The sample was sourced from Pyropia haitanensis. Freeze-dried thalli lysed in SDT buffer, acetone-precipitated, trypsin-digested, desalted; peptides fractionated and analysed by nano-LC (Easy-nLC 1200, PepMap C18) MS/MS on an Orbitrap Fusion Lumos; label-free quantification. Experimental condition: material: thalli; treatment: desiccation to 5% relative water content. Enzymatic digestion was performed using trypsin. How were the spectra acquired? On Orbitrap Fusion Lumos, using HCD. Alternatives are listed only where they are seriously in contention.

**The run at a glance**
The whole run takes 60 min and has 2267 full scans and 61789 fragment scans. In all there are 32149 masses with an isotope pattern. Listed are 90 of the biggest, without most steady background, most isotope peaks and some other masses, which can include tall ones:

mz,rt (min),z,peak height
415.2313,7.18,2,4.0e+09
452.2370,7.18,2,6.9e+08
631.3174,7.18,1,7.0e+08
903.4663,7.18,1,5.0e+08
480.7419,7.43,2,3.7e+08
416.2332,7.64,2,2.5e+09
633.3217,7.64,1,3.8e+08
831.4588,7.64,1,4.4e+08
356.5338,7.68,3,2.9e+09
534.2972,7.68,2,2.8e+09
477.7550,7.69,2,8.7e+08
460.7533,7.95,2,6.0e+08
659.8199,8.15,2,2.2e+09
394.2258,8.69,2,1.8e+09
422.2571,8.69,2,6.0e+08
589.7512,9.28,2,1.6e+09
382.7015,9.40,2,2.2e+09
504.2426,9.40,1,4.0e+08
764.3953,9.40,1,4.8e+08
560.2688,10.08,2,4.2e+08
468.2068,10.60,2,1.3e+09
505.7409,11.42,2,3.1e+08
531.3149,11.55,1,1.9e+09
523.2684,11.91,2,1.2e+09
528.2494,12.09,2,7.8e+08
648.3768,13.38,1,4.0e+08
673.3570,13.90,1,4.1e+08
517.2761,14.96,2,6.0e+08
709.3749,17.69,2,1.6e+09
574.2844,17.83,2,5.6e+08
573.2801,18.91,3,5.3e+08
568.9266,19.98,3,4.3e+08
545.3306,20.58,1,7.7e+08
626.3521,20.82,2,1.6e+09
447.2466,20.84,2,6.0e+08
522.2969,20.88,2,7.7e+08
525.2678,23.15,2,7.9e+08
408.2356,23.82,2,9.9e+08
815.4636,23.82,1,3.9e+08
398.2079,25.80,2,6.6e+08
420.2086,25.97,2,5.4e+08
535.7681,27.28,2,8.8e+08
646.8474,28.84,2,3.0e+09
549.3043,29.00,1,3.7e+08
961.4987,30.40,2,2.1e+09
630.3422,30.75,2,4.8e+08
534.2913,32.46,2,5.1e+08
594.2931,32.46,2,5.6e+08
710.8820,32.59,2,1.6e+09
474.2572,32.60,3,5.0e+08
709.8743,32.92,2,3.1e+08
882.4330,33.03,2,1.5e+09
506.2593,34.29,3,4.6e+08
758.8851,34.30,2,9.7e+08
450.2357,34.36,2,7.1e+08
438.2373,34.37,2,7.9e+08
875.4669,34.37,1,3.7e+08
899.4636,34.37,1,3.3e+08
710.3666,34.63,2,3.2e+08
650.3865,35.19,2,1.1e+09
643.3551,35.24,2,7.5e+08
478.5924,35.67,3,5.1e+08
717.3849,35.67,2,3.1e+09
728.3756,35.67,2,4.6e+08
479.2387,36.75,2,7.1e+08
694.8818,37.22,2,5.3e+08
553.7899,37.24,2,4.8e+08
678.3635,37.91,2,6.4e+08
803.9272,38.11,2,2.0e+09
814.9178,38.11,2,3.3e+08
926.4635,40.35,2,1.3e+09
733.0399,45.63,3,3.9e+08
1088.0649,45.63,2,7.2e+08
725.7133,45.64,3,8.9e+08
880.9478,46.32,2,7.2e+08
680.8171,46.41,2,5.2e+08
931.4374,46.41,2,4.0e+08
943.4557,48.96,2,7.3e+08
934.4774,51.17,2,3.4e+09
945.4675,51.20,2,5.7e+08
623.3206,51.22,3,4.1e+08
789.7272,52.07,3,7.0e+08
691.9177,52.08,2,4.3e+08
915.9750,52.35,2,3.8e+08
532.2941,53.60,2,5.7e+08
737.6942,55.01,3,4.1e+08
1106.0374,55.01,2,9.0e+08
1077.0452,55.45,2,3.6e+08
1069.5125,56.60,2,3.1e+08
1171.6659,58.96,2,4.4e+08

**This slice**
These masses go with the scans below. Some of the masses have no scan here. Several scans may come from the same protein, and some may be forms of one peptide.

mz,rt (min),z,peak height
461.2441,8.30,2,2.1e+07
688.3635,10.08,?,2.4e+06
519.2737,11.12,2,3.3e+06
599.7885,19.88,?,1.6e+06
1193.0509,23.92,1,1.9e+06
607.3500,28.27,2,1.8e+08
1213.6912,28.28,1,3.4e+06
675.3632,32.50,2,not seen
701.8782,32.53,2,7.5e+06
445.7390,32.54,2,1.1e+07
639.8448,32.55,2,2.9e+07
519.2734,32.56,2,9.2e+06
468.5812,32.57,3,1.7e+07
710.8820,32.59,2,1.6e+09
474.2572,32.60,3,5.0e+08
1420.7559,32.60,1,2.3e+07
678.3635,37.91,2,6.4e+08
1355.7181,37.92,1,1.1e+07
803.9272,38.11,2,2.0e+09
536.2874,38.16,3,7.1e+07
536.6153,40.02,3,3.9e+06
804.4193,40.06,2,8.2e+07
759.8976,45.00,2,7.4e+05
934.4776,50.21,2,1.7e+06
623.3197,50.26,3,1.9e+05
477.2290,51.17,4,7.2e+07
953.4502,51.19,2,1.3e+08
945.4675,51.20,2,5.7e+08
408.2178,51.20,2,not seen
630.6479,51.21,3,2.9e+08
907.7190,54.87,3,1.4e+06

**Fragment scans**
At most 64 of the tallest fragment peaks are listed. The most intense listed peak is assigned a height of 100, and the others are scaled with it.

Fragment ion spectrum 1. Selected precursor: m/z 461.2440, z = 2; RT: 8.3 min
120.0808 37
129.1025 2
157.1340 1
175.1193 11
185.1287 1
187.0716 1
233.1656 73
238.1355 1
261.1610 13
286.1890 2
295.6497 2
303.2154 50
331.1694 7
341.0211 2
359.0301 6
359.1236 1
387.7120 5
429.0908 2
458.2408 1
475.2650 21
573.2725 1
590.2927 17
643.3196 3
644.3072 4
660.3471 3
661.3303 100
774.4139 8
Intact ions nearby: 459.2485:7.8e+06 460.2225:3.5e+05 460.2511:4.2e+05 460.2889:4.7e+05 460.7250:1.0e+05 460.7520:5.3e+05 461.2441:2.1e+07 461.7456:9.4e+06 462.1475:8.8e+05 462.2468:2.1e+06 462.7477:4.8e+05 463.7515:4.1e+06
Assigned peaks: imm F 120.0808, int IA-CO 157.1340, y1 175.1193, int IA 185.1287, int AD 187.0716, a2 233.1656, y4++ 238.1355, b2 261.1610, y2-NH3 286.1890, y5++ 295.6497, y2 303.2154, y6++ 331.1694, int ADGN(+0.98) 359.1236, y7++ 387.7120, y4-NH3 458.2408, y4 475.2650, y5 590.2927, y6-H2O 643.3196, y6-NH3 644.3072, y6 661.3303, y7 774.4139
Assignment: FIADGN(+0.98)KR
Estimated probability: 0.99
From: R-phycoerythrin beta chain (cpeB, Q0ZHI8, Pyropia haitanensis)

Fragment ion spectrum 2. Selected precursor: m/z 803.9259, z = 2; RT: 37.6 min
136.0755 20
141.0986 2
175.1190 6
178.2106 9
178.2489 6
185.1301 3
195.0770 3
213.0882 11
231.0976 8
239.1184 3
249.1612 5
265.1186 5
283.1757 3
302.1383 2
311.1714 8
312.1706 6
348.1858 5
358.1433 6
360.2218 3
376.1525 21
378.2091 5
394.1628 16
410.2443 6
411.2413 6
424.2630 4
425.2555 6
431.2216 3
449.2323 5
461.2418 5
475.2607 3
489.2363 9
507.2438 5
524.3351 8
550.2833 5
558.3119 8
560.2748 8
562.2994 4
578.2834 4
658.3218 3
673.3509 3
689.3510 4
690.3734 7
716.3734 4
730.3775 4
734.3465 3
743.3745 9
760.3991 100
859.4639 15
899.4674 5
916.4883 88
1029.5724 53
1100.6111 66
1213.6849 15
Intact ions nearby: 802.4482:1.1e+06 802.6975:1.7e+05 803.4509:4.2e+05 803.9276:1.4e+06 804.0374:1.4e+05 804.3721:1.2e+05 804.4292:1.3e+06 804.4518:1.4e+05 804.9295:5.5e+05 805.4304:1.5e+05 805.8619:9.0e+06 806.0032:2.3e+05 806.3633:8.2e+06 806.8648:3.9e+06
Assigned peaks: imm Y 136.0755, y1 175.1190, int IA 185.1301, b2-H2O 213.0882, b2 231.0976, int TY 265.1186, b3-H2O 376.1525, b3 394.1628, y4-NH3 431.2216, b4-H2O 489.2363, b4 507.2438, b5-H2O 560.2748, y5 562.2994, b5 578.2834, b6-H2O 673.3509, b7-H2O 730.3775, y7-NH3 743.3745, y7 760.3991, y8 859.4639, y9-NH3 899.4674, y9 916.4883, y10 1029.5724, y11 1100.6111, y12 1213.6849
Assignment: ETYIALGVPTNSSVR
Estimated probability: 0.99
From: R-phycoerythrin beta chain (cpeB, Q0ZHI8, Pyropia haitanensis)

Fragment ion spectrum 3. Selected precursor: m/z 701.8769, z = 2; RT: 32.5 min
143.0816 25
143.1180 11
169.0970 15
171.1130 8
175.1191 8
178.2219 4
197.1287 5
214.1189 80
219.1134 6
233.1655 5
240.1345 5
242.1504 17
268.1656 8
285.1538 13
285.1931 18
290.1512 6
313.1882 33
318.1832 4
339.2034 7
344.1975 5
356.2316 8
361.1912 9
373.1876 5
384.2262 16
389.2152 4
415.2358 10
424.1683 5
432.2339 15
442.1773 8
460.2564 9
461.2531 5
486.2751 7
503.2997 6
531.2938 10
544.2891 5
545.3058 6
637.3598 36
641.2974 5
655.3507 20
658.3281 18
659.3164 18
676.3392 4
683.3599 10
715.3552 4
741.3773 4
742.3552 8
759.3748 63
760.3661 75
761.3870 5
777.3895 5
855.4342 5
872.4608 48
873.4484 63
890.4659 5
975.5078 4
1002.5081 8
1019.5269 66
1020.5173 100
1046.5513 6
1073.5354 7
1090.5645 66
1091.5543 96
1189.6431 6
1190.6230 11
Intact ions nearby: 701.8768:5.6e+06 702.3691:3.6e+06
Assigned peaks: no assignments
Assignment: unassigned

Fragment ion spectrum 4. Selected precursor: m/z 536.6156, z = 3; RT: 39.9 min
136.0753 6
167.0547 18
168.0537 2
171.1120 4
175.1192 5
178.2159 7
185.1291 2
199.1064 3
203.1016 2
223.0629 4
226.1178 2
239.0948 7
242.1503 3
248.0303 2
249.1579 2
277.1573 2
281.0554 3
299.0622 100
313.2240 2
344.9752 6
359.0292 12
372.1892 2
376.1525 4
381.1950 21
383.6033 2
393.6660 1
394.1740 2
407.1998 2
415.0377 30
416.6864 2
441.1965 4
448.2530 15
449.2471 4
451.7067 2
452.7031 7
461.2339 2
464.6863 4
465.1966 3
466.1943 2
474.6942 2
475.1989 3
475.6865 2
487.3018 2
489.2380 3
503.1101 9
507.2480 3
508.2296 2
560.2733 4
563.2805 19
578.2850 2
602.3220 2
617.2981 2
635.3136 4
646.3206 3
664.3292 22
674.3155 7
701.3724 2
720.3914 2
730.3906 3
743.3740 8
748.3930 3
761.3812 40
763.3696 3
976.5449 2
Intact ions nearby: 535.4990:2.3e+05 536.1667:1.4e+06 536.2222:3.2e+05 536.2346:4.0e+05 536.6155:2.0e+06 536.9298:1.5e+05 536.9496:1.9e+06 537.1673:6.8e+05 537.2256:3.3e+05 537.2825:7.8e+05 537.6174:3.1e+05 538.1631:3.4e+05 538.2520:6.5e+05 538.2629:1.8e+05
Compared with scan 2, the neutral mass is about 0.99 Da heavier. The peaks in common include that scan's b4, b5 and y1. Moved by the same mass: scan 2's y5 to 563.2805, y7 to 761.3812.
Assigned peaks: imm Y 136.0753, y1 175.1192, a2 203.1016, int ALG 242.1503, y7-H2O++ 372.1892, b3-H2O 376.1525, y7++ 381.1950, y4 448.2530, b4-H2O 489.2380, b4 507.2480, b5-H2O 560.2733, y5 563.2805, b5 578.2850, y6-H2O 646.3206, y6 664.3292, a7 720.3914, y7-H2O 743.3740, b7 748.3930, y7 761.3812
Assignment: ETYIALGVPTN(+0.98)SSVR
Estimated probability: 0.98
From: R-phycoerythrin beta chain (cpeB, Q0ZHI8, Pyropia haitanensis)

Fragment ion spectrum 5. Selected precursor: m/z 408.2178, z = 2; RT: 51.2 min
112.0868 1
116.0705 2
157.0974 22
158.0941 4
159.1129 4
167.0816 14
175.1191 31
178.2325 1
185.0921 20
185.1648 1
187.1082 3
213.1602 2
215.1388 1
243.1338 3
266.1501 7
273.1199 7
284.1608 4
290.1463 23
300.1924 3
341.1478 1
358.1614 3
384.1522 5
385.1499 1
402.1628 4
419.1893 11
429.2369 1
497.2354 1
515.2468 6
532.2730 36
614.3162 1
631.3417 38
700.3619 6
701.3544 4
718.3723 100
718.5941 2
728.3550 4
Assigned peaks: imm R-NH3 112.0868, a2 157.0974, y1-NH3 158.0941, int SV-CO 159.1129, b2-H2O 167.0816, y1 175.1191, b2 185.0921, int VL-CO 185.1648, int SV 187.1082, int VL 213.1602, int LE-CO 215.1388, int LE 243.1338, b3-H2O 266.1501, y2-NH3 273.1199, b3 284.1608, y2 290.1463, int SVL 300.1924, int LED 358.1614, y3-NH3 402.1628, y3 419.1893, int SVLE 429.2369, y4-NH3 515.2468, y4 532.2730, y5-NH3 614.3162, y5 631.3417, y6-H2O 700.3619, y6 718.3723
Assignment: PSVLEDR
Estimated probability: 0.99
From: R-phycoerythrin beta chain (cpeB, Q0ZHI8, Pyropia haitanensis)

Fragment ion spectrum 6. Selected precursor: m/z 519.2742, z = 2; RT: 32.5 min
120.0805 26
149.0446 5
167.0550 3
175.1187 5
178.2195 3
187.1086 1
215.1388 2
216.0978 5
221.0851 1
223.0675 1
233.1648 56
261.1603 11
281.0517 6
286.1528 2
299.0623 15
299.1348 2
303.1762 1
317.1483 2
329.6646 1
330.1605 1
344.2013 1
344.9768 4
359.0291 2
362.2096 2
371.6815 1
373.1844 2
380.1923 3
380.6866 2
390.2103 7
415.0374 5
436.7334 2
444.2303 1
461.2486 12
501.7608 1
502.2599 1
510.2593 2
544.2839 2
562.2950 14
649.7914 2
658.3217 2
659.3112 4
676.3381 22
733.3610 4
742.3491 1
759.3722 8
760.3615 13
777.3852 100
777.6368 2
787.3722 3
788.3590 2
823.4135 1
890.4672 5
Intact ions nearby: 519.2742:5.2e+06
Assigned peaks: imm F 120.0805, y1 175.1187, int IT 215.1388, int TN 216.0978, a2 233.1648, b2 261.1603, y2-NH3 286.1528, int TNT-H2O 299.1348, y2 303.1762, int TNT 317.1483, y6-H2O++ 329.6646, y6-NH3++ 330.1605, b3-H2O 344.2013, b3 362.2096, y3-NH3 373.1844, y7-H2O++ 380.1923, y7-NH3++ 380.6866, y3 390.2103, y8-H2O++ 436.7334, y4 461.2486, y5-H2O 544.2839, y5 562.2950, y6-H2O 658.3217, y6-NH3 659.3112, y6 676.3381, y7-H2O 759.3722, y7-NH3 760.3615, y7 777.3852, y8 890.4672
Assignment: FITNTASQR
Estimated probability: 0.99
From: R-phycoerythrin beta chain (cpeB, Q0ZHI8, Pyropia haitanensis)

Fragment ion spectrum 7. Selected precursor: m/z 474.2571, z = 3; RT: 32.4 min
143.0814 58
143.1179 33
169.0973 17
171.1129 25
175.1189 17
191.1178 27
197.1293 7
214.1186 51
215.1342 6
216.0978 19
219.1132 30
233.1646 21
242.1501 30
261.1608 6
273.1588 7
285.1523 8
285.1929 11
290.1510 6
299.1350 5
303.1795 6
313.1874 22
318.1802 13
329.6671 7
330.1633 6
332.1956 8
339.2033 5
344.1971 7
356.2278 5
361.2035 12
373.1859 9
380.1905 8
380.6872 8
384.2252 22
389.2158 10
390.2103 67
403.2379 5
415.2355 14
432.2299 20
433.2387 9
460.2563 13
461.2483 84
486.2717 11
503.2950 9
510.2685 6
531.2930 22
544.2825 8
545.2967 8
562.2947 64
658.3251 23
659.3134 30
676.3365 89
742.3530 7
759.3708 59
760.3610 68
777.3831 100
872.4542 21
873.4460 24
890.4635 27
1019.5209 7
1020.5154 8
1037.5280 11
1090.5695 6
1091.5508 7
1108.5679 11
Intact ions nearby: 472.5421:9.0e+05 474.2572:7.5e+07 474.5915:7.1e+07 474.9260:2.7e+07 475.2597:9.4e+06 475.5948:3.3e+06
Relative to scan 6, this peptide measures about 383.22 Da heavier. The two peak together, so the shorter may have broken off the longer in the ion source. The peaks in common include that scan's y1, y2, y3, y4, y5, y6, y7 and y8.
Assigned peaks: b2 143.0814, int AV-CO 143.1179, int AV 171.1129, y1 175.1189, int AF-CO 191.1178, b3 214.1186, int TN 216.0978, int AF 219.1132, int FI-CO 233.1646, int AAV 242.1501, int FI 261.1608, a4 285.1929, y2 303.1795, b4 313.1874, int VAF 318.1802, y6-H2O++ 329.6671, y6-NH3++ 330.1633, int AFI 332.1956, a5 356.2278, y3-NH3 373.1859, y7-H2O++ 380.1905, y7-NH3++ 380.6872, b5 384.2252, int AVAF 389.2158, y3 390.2103, y4 461.2483, a6 503.2950, y9-H2O++ 510.2685, b6 531.2930, y5-H2O 544.2825, y5 562.2947, y6-H2O 658.3251, y6-NH3 659.3134, y6 676.3365, y7-H2O 759.3708, y7-NH3 760.3610, y7 777.3831, y8-H2O 872.4542, y8-NH3 873.4460, y8 890.4635, y9-H2O 1019.5209, y9-NH3 1020.5154, y9 1037.5280, y10-H2O 1090.5695, y10-NH3 1091.5508, y10 1108.5679
Assignment: AAAVAFITNTASQR
Estimated probability: 0.99
From: R-phycoerythrin beta chain (cpeB, Q0ZHI8, Pyropia haitanensis)

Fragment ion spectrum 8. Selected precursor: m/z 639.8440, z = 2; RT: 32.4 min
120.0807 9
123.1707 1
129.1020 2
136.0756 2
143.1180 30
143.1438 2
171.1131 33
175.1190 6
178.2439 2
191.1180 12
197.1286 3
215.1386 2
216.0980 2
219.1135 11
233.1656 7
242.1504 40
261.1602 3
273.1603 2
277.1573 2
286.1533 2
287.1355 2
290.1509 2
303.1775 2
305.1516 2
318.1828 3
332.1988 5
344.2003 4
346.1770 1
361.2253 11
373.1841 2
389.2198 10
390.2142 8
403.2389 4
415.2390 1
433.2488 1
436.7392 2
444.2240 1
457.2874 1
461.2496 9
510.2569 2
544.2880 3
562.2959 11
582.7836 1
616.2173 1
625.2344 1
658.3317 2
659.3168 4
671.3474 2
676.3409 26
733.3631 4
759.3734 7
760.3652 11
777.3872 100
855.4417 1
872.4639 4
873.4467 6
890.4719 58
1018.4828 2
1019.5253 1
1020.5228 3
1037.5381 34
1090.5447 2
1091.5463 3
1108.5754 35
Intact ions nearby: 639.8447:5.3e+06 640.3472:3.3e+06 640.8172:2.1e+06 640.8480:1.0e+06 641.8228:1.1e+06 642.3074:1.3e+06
Compared with scan 7, the neutral mass is about 142.08 Da lighter. The peaks in common include that scan's y3, y4, y5, y6, y7, y8, y9 and y10. Moved by the same mass: scan 7's b4 to 171.1131 (b2 here), b5 to 242.1504 (b3 here), b6 to 389.2198 (b4 here).
Assigned peaks: imm F 120.0807, a2 143.1180, b2 171.1131, y1 175.1190, int AF-CO 191.1180, int IT-H2O 197.1286, int IT 215.1386, int TN 216.0980, int AF 219.1135, int FI-CO 233.1656, b3 242.1504, int FI 261.1602, y2-NH3 286.1533, int NTA 287.1355, y2 303.1775, int VAF 318.1828, int AFI 332.1988, a4 361.2253, y3-NH3 373.1841, b4 389.2198, y3 390.2142, int AFIT 433.2488, y8-H2O++ 436.7392, y4-NH3 444.2240, y4 461.2496, y5-H2O 544.2880, y5 562.2959, y6-H2O 658.3317, y6-NH3 659.3168, y6 676.3409, y7-H2O 759.3734, y7-NH3 760.3652, y7 777.3872, b9-NH3 872.4639, y8-NH3 873.4467, y8 890.4719, y9-H2O 1019.5253, y9-NH3 1020.5228, y9 1037.5381, y10-NH3 1091.5463, y10 1108.5754
Assignment: AVAFITNTASQR
Estimated probability: 0.99
From: R-phycoerythrin beta chain (cpeB, Q0ZHI8, Pyropia haitanensis)

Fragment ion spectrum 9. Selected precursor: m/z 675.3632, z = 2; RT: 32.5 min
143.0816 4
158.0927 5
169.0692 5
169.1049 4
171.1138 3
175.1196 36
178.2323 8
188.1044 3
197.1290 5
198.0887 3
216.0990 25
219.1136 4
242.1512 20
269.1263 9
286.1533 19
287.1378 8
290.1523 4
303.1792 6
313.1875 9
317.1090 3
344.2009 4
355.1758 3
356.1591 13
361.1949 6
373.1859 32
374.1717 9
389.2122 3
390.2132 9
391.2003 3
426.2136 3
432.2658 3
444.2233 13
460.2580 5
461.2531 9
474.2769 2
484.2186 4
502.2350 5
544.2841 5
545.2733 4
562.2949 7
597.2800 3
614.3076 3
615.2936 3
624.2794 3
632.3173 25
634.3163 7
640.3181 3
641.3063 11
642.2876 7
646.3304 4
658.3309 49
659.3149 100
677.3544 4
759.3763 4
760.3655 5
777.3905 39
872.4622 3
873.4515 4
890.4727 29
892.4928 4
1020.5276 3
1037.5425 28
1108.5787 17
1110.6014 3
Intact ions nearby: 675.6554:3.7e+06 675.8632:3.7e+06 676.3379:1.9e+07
Compared with scan 7, the neutral mass is about 71.04 Da lighter. Recurring here: that scan's y2, y3, y4, y5, y7, y8, y9 and y10. Moved by the same mass: that scan's b4 to 242.1512 (b3 here), b5 to 313.1875 (b4 here), b6 to 460.2580 (b5 here).
Assigned peaks: b2 143.0816, y1-NH3 158.0927, int AV 171.1138, y1 175.1196, int TN-CO 188.1044, int TN-H2O 198.0887, int TN 216.0990, int AF 219.1136, b3 242.1512, int NTA-H2O 269.1263, y2-NH3 286.1533, int NTA 287.1378, y2 303.1792, b4 313.1875, y3-NH3 373.1859, int NTAS 374.1717, y3 390.2132, a5 432.2658, y4-NH3 444.2233, b5 460.2580, y4 461.2531, y5-H2O 544.2841, y5-NH3 545.2733, y5 562.2949, y6-H2O 658.3309, y6-NH3 659.3149, y7-H2O 759.3763, y7-NH3 760.3655, y7 777.3905, b9-NH3 872.4622, y8-NH3 873.4515, y8 890.4727, y9 1037.5425, y10 1108.5787
Assignment: AAVAFITNTASQR
Estimated probability: 0.99
From: R-phycoerythrin beta chain (cpeB, Q0ZHI8, Pyropia haitanensis)

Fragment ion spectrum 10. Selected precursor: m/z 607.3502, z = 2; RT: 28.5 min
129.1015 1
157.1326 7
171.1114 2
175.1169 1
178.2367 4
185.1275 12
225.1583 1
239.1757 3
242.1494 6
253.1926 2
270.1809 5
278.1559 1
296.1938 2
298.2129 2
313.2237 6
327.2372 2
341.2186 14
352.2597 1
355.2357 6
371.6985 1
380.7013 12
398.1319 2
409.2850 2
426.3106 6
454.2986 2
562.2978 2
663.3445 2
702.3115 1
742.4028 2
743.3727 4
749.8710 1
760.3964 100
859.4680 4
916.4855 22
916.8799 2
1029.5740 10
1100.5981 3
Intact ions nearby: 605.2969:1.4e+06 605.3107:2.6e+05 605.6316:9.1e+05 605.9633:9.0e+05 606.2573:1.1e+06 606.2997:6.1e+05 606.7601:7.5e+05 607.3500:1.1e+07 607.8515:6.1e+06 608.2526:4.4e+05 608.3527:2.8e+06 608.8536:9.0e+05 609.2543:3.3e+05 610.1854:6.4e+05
Compared with scan 2, this peptide measures about 393.15 Da lighter. Shared peaks include that scan's y1, y5, y7, y8, y9, y10 and y11. Shifted by that mass: that scan's b5 to 185.1275 (b2 here).
Assigned peaks: a2 157.1326, int LG 171.1114, y1 175.1169, b2 185.1275, int ALG 242.1494, int LGV 270.1809, b3 298.2129, a4 327.2372, int ALGV 341.2186, b4 355.2357, y7-H2O++ 371.6985, y7++ 380.7013, a5 426.3106, b5 454.2986, y5 562.2978, y6 663.3445, y7-NH3 743.3727, y7 760.3964, y8 859.4680, y9 916.4855, y10 1029.5740, y11 1100.5981
Assignment: IALGVPTNSSVR
Estimated probability: 0.99
From: R-phycoerythrin beta chain (cpeB, Q0ZHI8, Pyropia haitanensis)

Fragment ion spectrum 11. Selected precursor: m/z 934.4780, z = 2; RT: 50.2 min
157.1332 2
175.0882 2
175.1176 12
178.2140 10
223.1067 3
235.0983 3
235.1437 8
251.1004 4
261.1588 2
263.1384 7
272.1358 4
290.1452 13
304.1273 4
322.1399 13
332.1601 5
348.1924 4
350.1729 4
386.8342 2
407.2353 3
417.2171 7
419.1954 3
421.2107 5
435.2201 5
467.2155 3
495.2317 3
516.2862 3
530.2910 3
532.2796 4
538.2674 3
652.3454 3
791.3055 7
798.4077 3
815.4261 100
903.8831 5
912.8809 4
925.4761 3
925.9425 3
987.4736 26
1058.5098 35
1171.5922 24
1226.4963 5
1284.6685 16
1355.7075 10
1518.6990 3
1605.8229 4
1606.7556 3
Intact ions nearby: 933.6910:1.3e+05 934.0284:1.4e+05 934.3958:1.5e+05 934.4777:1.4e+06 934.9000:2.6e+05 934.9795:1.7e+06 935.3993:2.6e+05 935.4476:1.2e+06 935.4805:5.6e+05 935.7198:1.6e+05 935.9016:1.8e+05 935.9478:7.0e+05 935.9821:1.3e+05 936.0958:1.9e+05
Against scan 5, this peptide measures about 1052.52 Da heavier. Shared peaks include scan 5's y1, y2, y3 and y4.
Assigned peaks: y1 175.1176, int SY-CO 223.1067, a2 235.1437, int SY 251.1004, b2 263.1384, y2-H2O 272.1358, y2 290.1452, int SYA-H2O 304.1273, int SYA 322.1399, b3-H2O 332.1601, int YAL 348.1924, b3 350.1729, y3 419.1954, int VSYA 421.2107, int SYAL 435.2201, b4-H2O 495.2317, y4 532.2796, y7-NH3 798.4077, y7 815.4261, precursor-H2O++ 925.4761, y9 987.4736, y10 1058.5098, y11 1171.5922, y12 1284.6685, y13 1355.7075, y15 1605.8229
Assignment: YVSYALLAGDPSVLEDR
Estimated probability: 0.99
From: R-phycoerythrin beta chain (cpeB, Q0ZHI8, Pyropia haitanensis)

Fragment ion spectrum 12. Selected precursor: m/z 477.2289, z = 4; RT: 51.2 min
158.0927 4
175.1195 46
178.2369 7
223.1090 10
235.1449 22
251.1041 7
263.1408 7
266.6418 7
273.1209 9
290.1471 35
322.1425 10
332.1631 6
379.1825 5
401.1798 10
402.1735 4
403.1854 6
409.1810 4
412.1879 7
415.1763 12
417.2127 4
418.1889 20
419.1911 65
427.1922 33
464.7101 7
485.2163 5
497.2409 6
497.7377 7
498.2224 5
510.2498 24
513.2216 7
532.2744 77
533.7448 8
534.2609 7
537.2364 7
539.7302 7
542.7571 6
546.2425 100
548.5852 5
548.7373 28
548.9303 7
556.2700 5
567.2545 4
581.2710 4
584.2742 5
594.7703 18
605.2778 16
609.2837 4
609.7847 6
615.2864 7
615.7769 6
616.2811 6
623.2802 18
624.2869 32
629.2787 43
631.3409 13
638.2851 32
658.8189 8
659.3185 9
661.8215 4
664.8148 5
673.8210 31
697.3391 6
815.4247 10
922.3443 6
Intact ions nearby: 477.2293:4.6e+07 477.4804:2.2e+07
Against scan 11, the neutral mass is about 37.95 Da heavier. Shared peaks include that scan's b2, y1, y2, y3, y4 and y7.
Assigned peaks: y1-NH3 158.0927, y1 175.1195, int SY-CO 223.1090, a2 235.1449, int SY 251.1041, b2 263.1408, y4++ 266.6418, y2-NH3 273.1209, y2 290.1471, int SYA 322.1425, b3-H2O 332.1631, y3-H2O 401.1798, y3 419.1911, y9++ 513.2216, y4 532.2744, y10-H2O++ 539.7302, y10++ 548.7373, b5 584.2742, y11++ 605.2778, y5 631.3409, y12++ 661.8215, y13++ 697.3391, y7 815.4247
Assignment: YVSYALLAGDPSVLEDR, carrying a calcium ion in place of two protons (+37.947 Da) at an undetermined site
Estimated probability: 0.90
From: R-phycoerythrin beta chain (cpeB, Q0ZHI8, Pyropia haitanensis)

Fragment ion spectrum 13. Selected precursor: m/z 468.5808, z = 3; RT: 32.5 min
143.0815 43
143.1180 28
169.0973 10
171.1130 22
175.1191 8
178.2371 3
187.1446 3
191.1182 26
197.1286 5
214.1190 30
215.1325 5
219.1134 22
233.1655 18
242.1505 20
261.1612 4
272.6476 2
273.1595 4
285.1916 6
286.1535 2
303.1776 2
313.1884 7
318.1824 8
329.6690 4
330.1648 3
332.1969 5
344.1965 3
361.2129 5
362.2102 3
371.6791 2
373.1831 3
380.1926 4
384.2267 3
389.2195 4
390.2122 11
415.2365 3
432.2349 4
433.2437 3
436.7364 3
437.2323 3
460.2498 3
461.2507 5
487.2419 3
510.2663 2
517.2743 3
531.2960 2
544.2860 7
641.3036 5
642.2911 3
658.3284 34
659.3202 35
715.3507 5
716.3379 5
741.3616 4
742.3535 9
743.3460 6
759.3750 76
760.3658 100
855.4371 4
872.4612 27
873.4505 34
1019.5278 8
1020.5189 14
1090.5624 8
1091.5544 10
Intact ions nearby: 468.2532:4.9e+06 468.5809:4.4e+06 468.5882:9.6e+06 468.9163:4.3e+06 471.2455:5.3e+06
Compared with scan 7, this peptide measures about 17.03 Da lighter. Recurring here: that scan's b3, b4, b5, b6, y1, y2, y3 and y4. Moved by the same mass: that scan's y6 to 659.3202, y7 to 760.3658, y8 to 873.4505, y9 to 1020.5189, y10 to 1091.5544.
Assigned peaks: b2 143.0815, int AV-CO 143.1180, int AV 171.1130, y1 175.1191, int AF-CO 191.1182, b3 214.1190, int AF 219.1134, int FI-CO 233.1655, int AAV 242.1505, int FI 261.1612, y5-H2O++ 272.6476, a4 285.1916, y2-NH3 286.1535, y2 303.1776, b4 313.1884, int VAF 318.1824, y6++ 330.1648, int AFI 332.1969, int FIT-H2O 344.1965, int FIT 362.2102, y7-H2O++ 371.6791, y3-NH3 373.1831, b5 384.2267, int AVAF 389.2195, y3 390.2122, y8++ 437.2323, y4 461.2507, b6 531.2960, y5-H2O 544.2860, y6-H2O 641.3036, y6-NH3 642.2911, y13-NH3++ 658.3284, y6 659.3202, y7-H2O 742.3535, y7-NH3 743.3460, y7 760.3658, y8-H2O 855.4371, y8 873.4505, y9 1020.5189, y10 1091.5544
Assignment: AAAVAFITN(-17.03)TASQR
Estimated probability: 0.75
From: R-phycoerythrin beta chain (cpeB, Q0ZHI8, Pyropia haitanensis), if the peptide is right

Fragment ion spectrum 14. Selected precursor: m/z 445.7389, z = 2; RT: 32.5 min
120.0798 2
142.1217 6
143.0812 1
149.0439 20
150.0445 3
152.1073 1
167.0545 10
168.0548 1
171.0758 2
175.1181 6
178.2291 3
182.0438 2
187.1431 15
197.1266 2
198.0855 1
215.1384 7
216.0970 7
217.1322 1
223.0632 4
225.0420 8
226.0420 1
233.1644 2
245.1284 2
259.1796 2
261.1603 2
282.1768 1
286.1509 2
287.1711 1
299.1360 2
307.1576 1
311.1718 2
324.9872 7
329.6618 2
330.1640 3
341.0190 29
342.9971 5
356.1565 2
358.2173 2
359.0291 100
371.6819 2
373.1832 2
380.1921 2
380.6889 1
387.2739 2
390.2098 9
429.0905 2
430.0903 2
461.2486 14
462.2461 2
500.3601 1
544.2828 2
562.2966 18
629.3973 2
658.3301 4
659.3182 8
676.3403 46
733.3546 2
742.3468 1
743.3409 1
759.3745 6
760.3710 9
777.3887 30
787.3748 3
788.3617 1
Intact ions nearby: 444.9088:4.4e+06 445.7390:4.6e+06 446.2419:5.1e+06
Compared with scan 6, the neutral mass is about 147.07 Da lighter. The two peak together, so the shorter may have broken off the longer in the ion source. Shared peaks include scan 6's y1, y3, y4, y5, y6 and y7. Moved by the same mass: that scan's b3 to 215.1384 (b2 here).
Assigned peaks: y1 175.1181, a2 187.1431, b2-H2O 197.1266, b2 215.1384, int TN 216.0970, y2-NH3 286.1509, b3-H2O 311.1718, y6-NH3++ 330.1640, y3-NH3 373.1832, y7-H2O++ 380.1921, y7-NH3++ 380.6889, y3 390.2098, y4 461.2486, y5-H2O 544.2828, y5 562.2966, y6-H2O 658.3301, y6-NH3 659.3182, y6 676.3403, y7-H2O 759.3745, y7 777.3887
Assignment: ITNTASQR
Estimated probability: 0.99
From: R-phycoerythrin beta chain (cpeB, Q0ZHI8, Pyropia haitanensis)

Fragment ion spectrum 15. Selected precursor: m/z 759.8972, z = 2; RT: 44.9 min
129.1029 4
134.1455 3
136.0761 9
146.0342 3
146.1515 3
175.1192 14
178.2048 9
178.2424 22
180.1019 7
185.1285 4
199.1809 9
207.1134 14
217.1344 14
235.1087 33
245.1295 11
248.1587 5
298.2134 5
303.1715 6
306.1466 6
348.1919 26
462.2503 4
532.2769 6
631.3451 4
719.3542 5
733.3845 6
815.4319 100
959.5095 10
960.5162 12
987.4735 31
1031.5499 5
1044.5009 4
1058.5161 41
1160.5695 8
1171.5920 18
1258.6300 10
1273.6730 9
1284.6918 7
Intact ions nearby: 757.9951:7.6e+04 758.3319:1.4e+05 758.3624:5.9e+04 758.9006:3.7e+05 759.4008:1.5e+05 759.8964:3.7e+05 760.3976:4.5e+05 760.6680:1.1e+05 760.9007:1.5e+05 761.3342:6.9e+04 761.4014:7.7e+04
Compared with scan 11, the neutral mass is about 349.16 Da lighter. The peaks in common include scan 11's y1, y4, y7, y9, y10, y11 and y12.
Assigned peaks: imm Y 136.0761, y1 175.1192, int AL 185.1285, a2 207.1134, b2 235.1087, int ALL 298.2134, b3 348.1919, y4 532.2769, y5 631.3451, y7 815.4319, y9 987.4735, y10 1058.5161, y11 1171.5920, y12 1284.6918
Assignment: YALLAGDPSVLEDR
Estimated probability: 0.99
From: R-phycoerythrin beta chain (cpeB, Q0ZHI8, Pyropia haitanensis)

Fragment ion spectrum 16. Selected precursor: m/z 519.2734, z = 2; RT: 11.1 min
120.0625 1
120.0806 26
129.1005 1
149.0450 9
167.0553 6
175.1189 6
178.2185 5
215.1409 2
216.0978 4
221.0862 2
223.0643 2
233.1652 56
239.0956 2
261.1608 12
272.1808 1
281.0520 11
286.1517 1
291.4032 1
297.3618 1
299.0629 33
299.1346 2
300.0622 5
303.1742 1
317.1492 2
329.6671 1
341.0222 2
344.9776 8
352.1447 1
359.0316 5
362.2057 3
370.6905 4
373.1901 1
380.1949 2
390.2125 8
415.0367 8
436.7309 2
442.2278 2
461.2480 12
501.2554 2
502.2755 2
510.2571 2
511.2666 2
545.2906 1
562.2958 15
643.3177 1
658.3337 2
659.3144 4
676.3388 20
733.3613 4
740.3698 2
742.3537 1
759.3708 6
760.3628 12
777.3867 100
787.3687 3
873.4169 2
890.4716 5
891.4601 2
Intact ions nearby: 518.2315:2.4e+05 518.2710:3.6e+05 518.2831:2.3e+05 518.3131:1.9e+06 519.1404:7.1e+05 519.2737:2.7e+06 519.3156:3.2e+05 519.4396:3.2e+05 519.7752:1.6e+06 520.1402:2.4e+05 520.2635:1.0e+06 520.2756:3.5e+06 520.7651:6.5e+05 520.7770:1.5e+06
Same precursor as scan 6, but 21 min earlier. Recurring here: that scan's b3, y1, y3, y4, y5, y6, y7 and y8.
Assigned peaks: imm F 120.0806, y1 175.1189, int IT 215.1409, int TN 216.0978, a2 233.1652, b2 261.1608, y2-NH3 286.1517, int TNT-H2O 299.1346, int TNT 317.1492, y6-H2O++ 329.6671, b3 362.2057, y7-H2O++ 380.1949, y3 390.2125, y8-H2O++ 436.7309, y4 461.2480, y5 562.2958, y6-H2O 658.3337, y6-NH3 659.3144, y6 676.3388, y7-H2O 759.3708, y7-NH3 760.3628, y7 777.3867, y8 890.4716
Assignment: FITNTASQR
Estimated probability: 0.99
From: R-phycoerythrin beta chain (cpeB, Q0ZHI8, Pyropia haitanensis)

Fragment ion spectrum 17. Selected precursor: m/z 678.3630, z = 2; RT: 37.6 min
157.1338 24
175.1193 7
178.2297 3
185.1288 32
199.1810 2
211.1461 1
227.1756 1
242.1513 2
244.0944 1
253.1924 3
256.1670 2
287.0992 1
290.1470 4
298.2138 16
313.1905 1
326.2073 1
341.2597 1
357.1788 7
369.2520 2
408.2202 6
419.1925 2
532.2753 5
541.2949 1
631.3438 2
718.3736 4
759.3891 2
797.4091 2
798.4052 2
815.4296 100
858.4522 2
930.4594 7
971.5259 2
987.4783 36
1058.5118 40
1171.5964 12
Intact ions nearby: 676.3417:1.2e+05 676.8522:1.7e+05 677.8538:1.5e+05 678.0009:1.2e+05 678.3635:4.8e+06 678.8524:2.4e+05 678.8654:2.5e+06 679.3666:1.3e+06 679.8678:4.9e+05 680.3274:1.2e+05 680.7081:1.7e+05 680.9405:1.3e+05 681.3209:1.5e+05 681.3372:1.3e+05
Compared with scan 15, this peptide measures about 163.07 Da lighter. Recurring here: scan 15's y1, y4, y5, y7, y9, y10 and y11. Shifted by that mass: that scan's b3 to 185.1288 (b2 here).
Assigned peaks: a2 157.1338, y1 175.1193, b2 185.1288, int LL-CO 199.1810, int LL 227.1756, int LAG 242.1513, int AGD 244.0944, y2 290.1470, b3 298.2138, int LAGD 357.1788, b4 369.2520, y7++ 408.2202, y3 419.1925, y4 532.2753, b6 541.2949, y5 631.3438, y6 718.3736, y7-H2O 797.4091, y7-NH3 798.4052, y7 815.4296, y8 930.4594, y9 987.4783, y10 1058.5118, y11 1171.5964
Assignment: ALLAGDPSVLEDR
Estimated probability: 0.99
From: R-phycoerythrin beta chain (cpeB, Q0ZHI8, Pyropia haitanensis)

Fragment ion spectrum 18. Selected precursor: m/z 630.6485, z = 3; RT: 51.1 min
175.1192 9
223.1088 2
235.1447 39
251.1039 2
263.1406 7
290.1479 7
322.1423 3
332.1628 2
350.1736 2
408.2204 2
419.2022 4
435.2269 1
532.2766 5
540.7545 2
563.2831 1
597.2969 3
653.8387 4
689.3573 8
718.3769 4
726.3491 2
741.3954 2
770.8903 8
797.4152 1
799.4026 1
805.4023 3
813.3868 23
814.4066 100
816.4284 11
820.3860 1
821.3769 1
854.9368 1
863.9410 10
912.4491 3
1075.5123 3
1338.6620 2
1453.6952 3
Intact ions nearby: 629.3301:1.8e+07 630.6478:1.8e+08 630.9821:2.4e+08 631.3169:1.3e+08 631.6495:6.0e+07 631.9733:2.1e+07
Against scan 11, this peptide measures about 21.98 Da heavier. The peaks in common include scan 11's b2, b3, y1, y2 and y4.
Assigned peaks: y1 175.1192, int SY-CO 223.1088, a2 235.1447, int SY 251.1039, b2 263.1406, y2 290.1479, int SYA 322.1423, b3-H2O 332.1628, b3 350.1736, y7++ 408.2204, int SYAL 435.2269, y4 532.2766, y10++ 540.7545, y11++ 597.2969, y12++ 653.8387, y13++ 689.3573, y6 718.3769, y14++ 770.8903, y7-H2O 797.4152, y15-H2O++ 805.4023, y15++ 814.4066, y16-H2O++ 854.9368, y16++ 863.9410, b10 1075.5123
Assignment: YVSYALLAGDPSVLEDR + a sodium ion in place of a proton (+21.982 Da) (site open)
Estimated probability: 0.90
From: R-phycoerythrin beta chain (cpeB, Q0ZHI8, Pyropia haitanensis)

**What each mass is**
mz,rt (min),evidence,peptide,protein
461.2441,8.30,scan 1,FIADGN(+0.98)KR,cpeB
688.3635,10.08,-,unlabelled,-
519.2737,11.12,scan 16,FITNTASQR,cpeB
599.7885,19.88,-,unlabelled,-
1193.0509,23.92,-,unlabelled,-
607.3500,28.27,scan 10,IALGVPTNSSVR,cpeB
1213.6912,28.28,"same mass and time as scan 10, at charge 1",IALGVPTNSSVR,cpeB
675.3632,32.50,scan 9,AAVAFITNTASQR,cpeB
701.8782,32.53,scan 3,unlabelled,-
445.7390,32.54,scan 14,ITNTASQR,cpeB
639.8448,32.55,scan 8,AVAFITNTASQR,cpeB
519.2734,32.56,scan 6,FITNTASQR,cpeB
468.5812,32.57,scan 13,AAAVAFITN(-17.03)TASQR (uncertain),"cpeB, if the peptide is right"
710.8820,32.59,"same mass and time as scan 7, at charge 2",AAAVAFITNTASQR,cpeB
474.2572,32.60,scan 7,AAAVAFITNTASQR,cpeB
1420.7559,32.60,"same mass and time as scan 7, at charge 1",AAAVAFITNTASQR,cpeB
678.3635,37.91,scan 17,ALLAGDPSVLEDR,cpeB
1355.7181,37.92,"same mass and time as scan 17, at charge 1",ALLAGDPSVLEDR,cpeB
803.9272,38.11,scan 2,ETYIALGVPTNSSVR,cpeB
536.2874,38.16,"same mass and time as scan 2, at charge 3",ETYIALGVPTNSSVR,cpeB
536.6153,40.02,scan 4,ETYIALGVPTN(+0.98)SSVR,cpeB
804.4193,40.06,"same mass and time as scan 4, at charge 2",ETYIALGVPTN(+0.98)SSVR,cpeB
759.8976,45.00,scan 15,YALLAGDPSVLEDR,cpeB
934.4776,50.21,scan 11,YVSYALLAGDPSVLEDR,cpeB
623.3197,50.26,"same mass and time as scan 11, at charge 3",YVSYALLAGDPSVLEDR,cpeB
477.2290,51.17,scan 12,"YVSYALLAGDPSVLEDR and a calcium ion in place of two protons (+37.947 Da), position not fixed by the fragments",cpeB
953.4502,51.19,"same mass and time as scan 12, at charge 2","YVSYALLAGDPSVLEDR and a calcium ion in place of two protons (+37.947 Da), position not fixed by the fragments",cpeB
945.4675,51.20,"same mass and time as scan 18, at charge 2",YVSYALLAGDPSVLEDR with a sodium ion in place of a proton (+21.982 Da); the site is not settled,cpeB
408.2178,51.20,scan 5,PSVLEDR,cpeB
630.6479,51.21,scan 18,"YVSYALLAGDPSVLEDR and a sodium ion in place of a proton (+21.982 Da), position not fixed by the fragments",cpeB
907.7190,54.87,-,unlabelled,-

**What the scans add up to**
- Scans 1, 2, 4, 5, 6, 7, 8, 9, 10, 11, 12, 14, 15, 16, 17 and 18: 12 peptides of R-phycoerythrin beta chain (cpeB, Q0ZHI8, Pyropia haitanensis). These scans cover residues 30-37, 92-108, 115-129 and 136-149 of its 177 residues. Scan 13 may belong here too.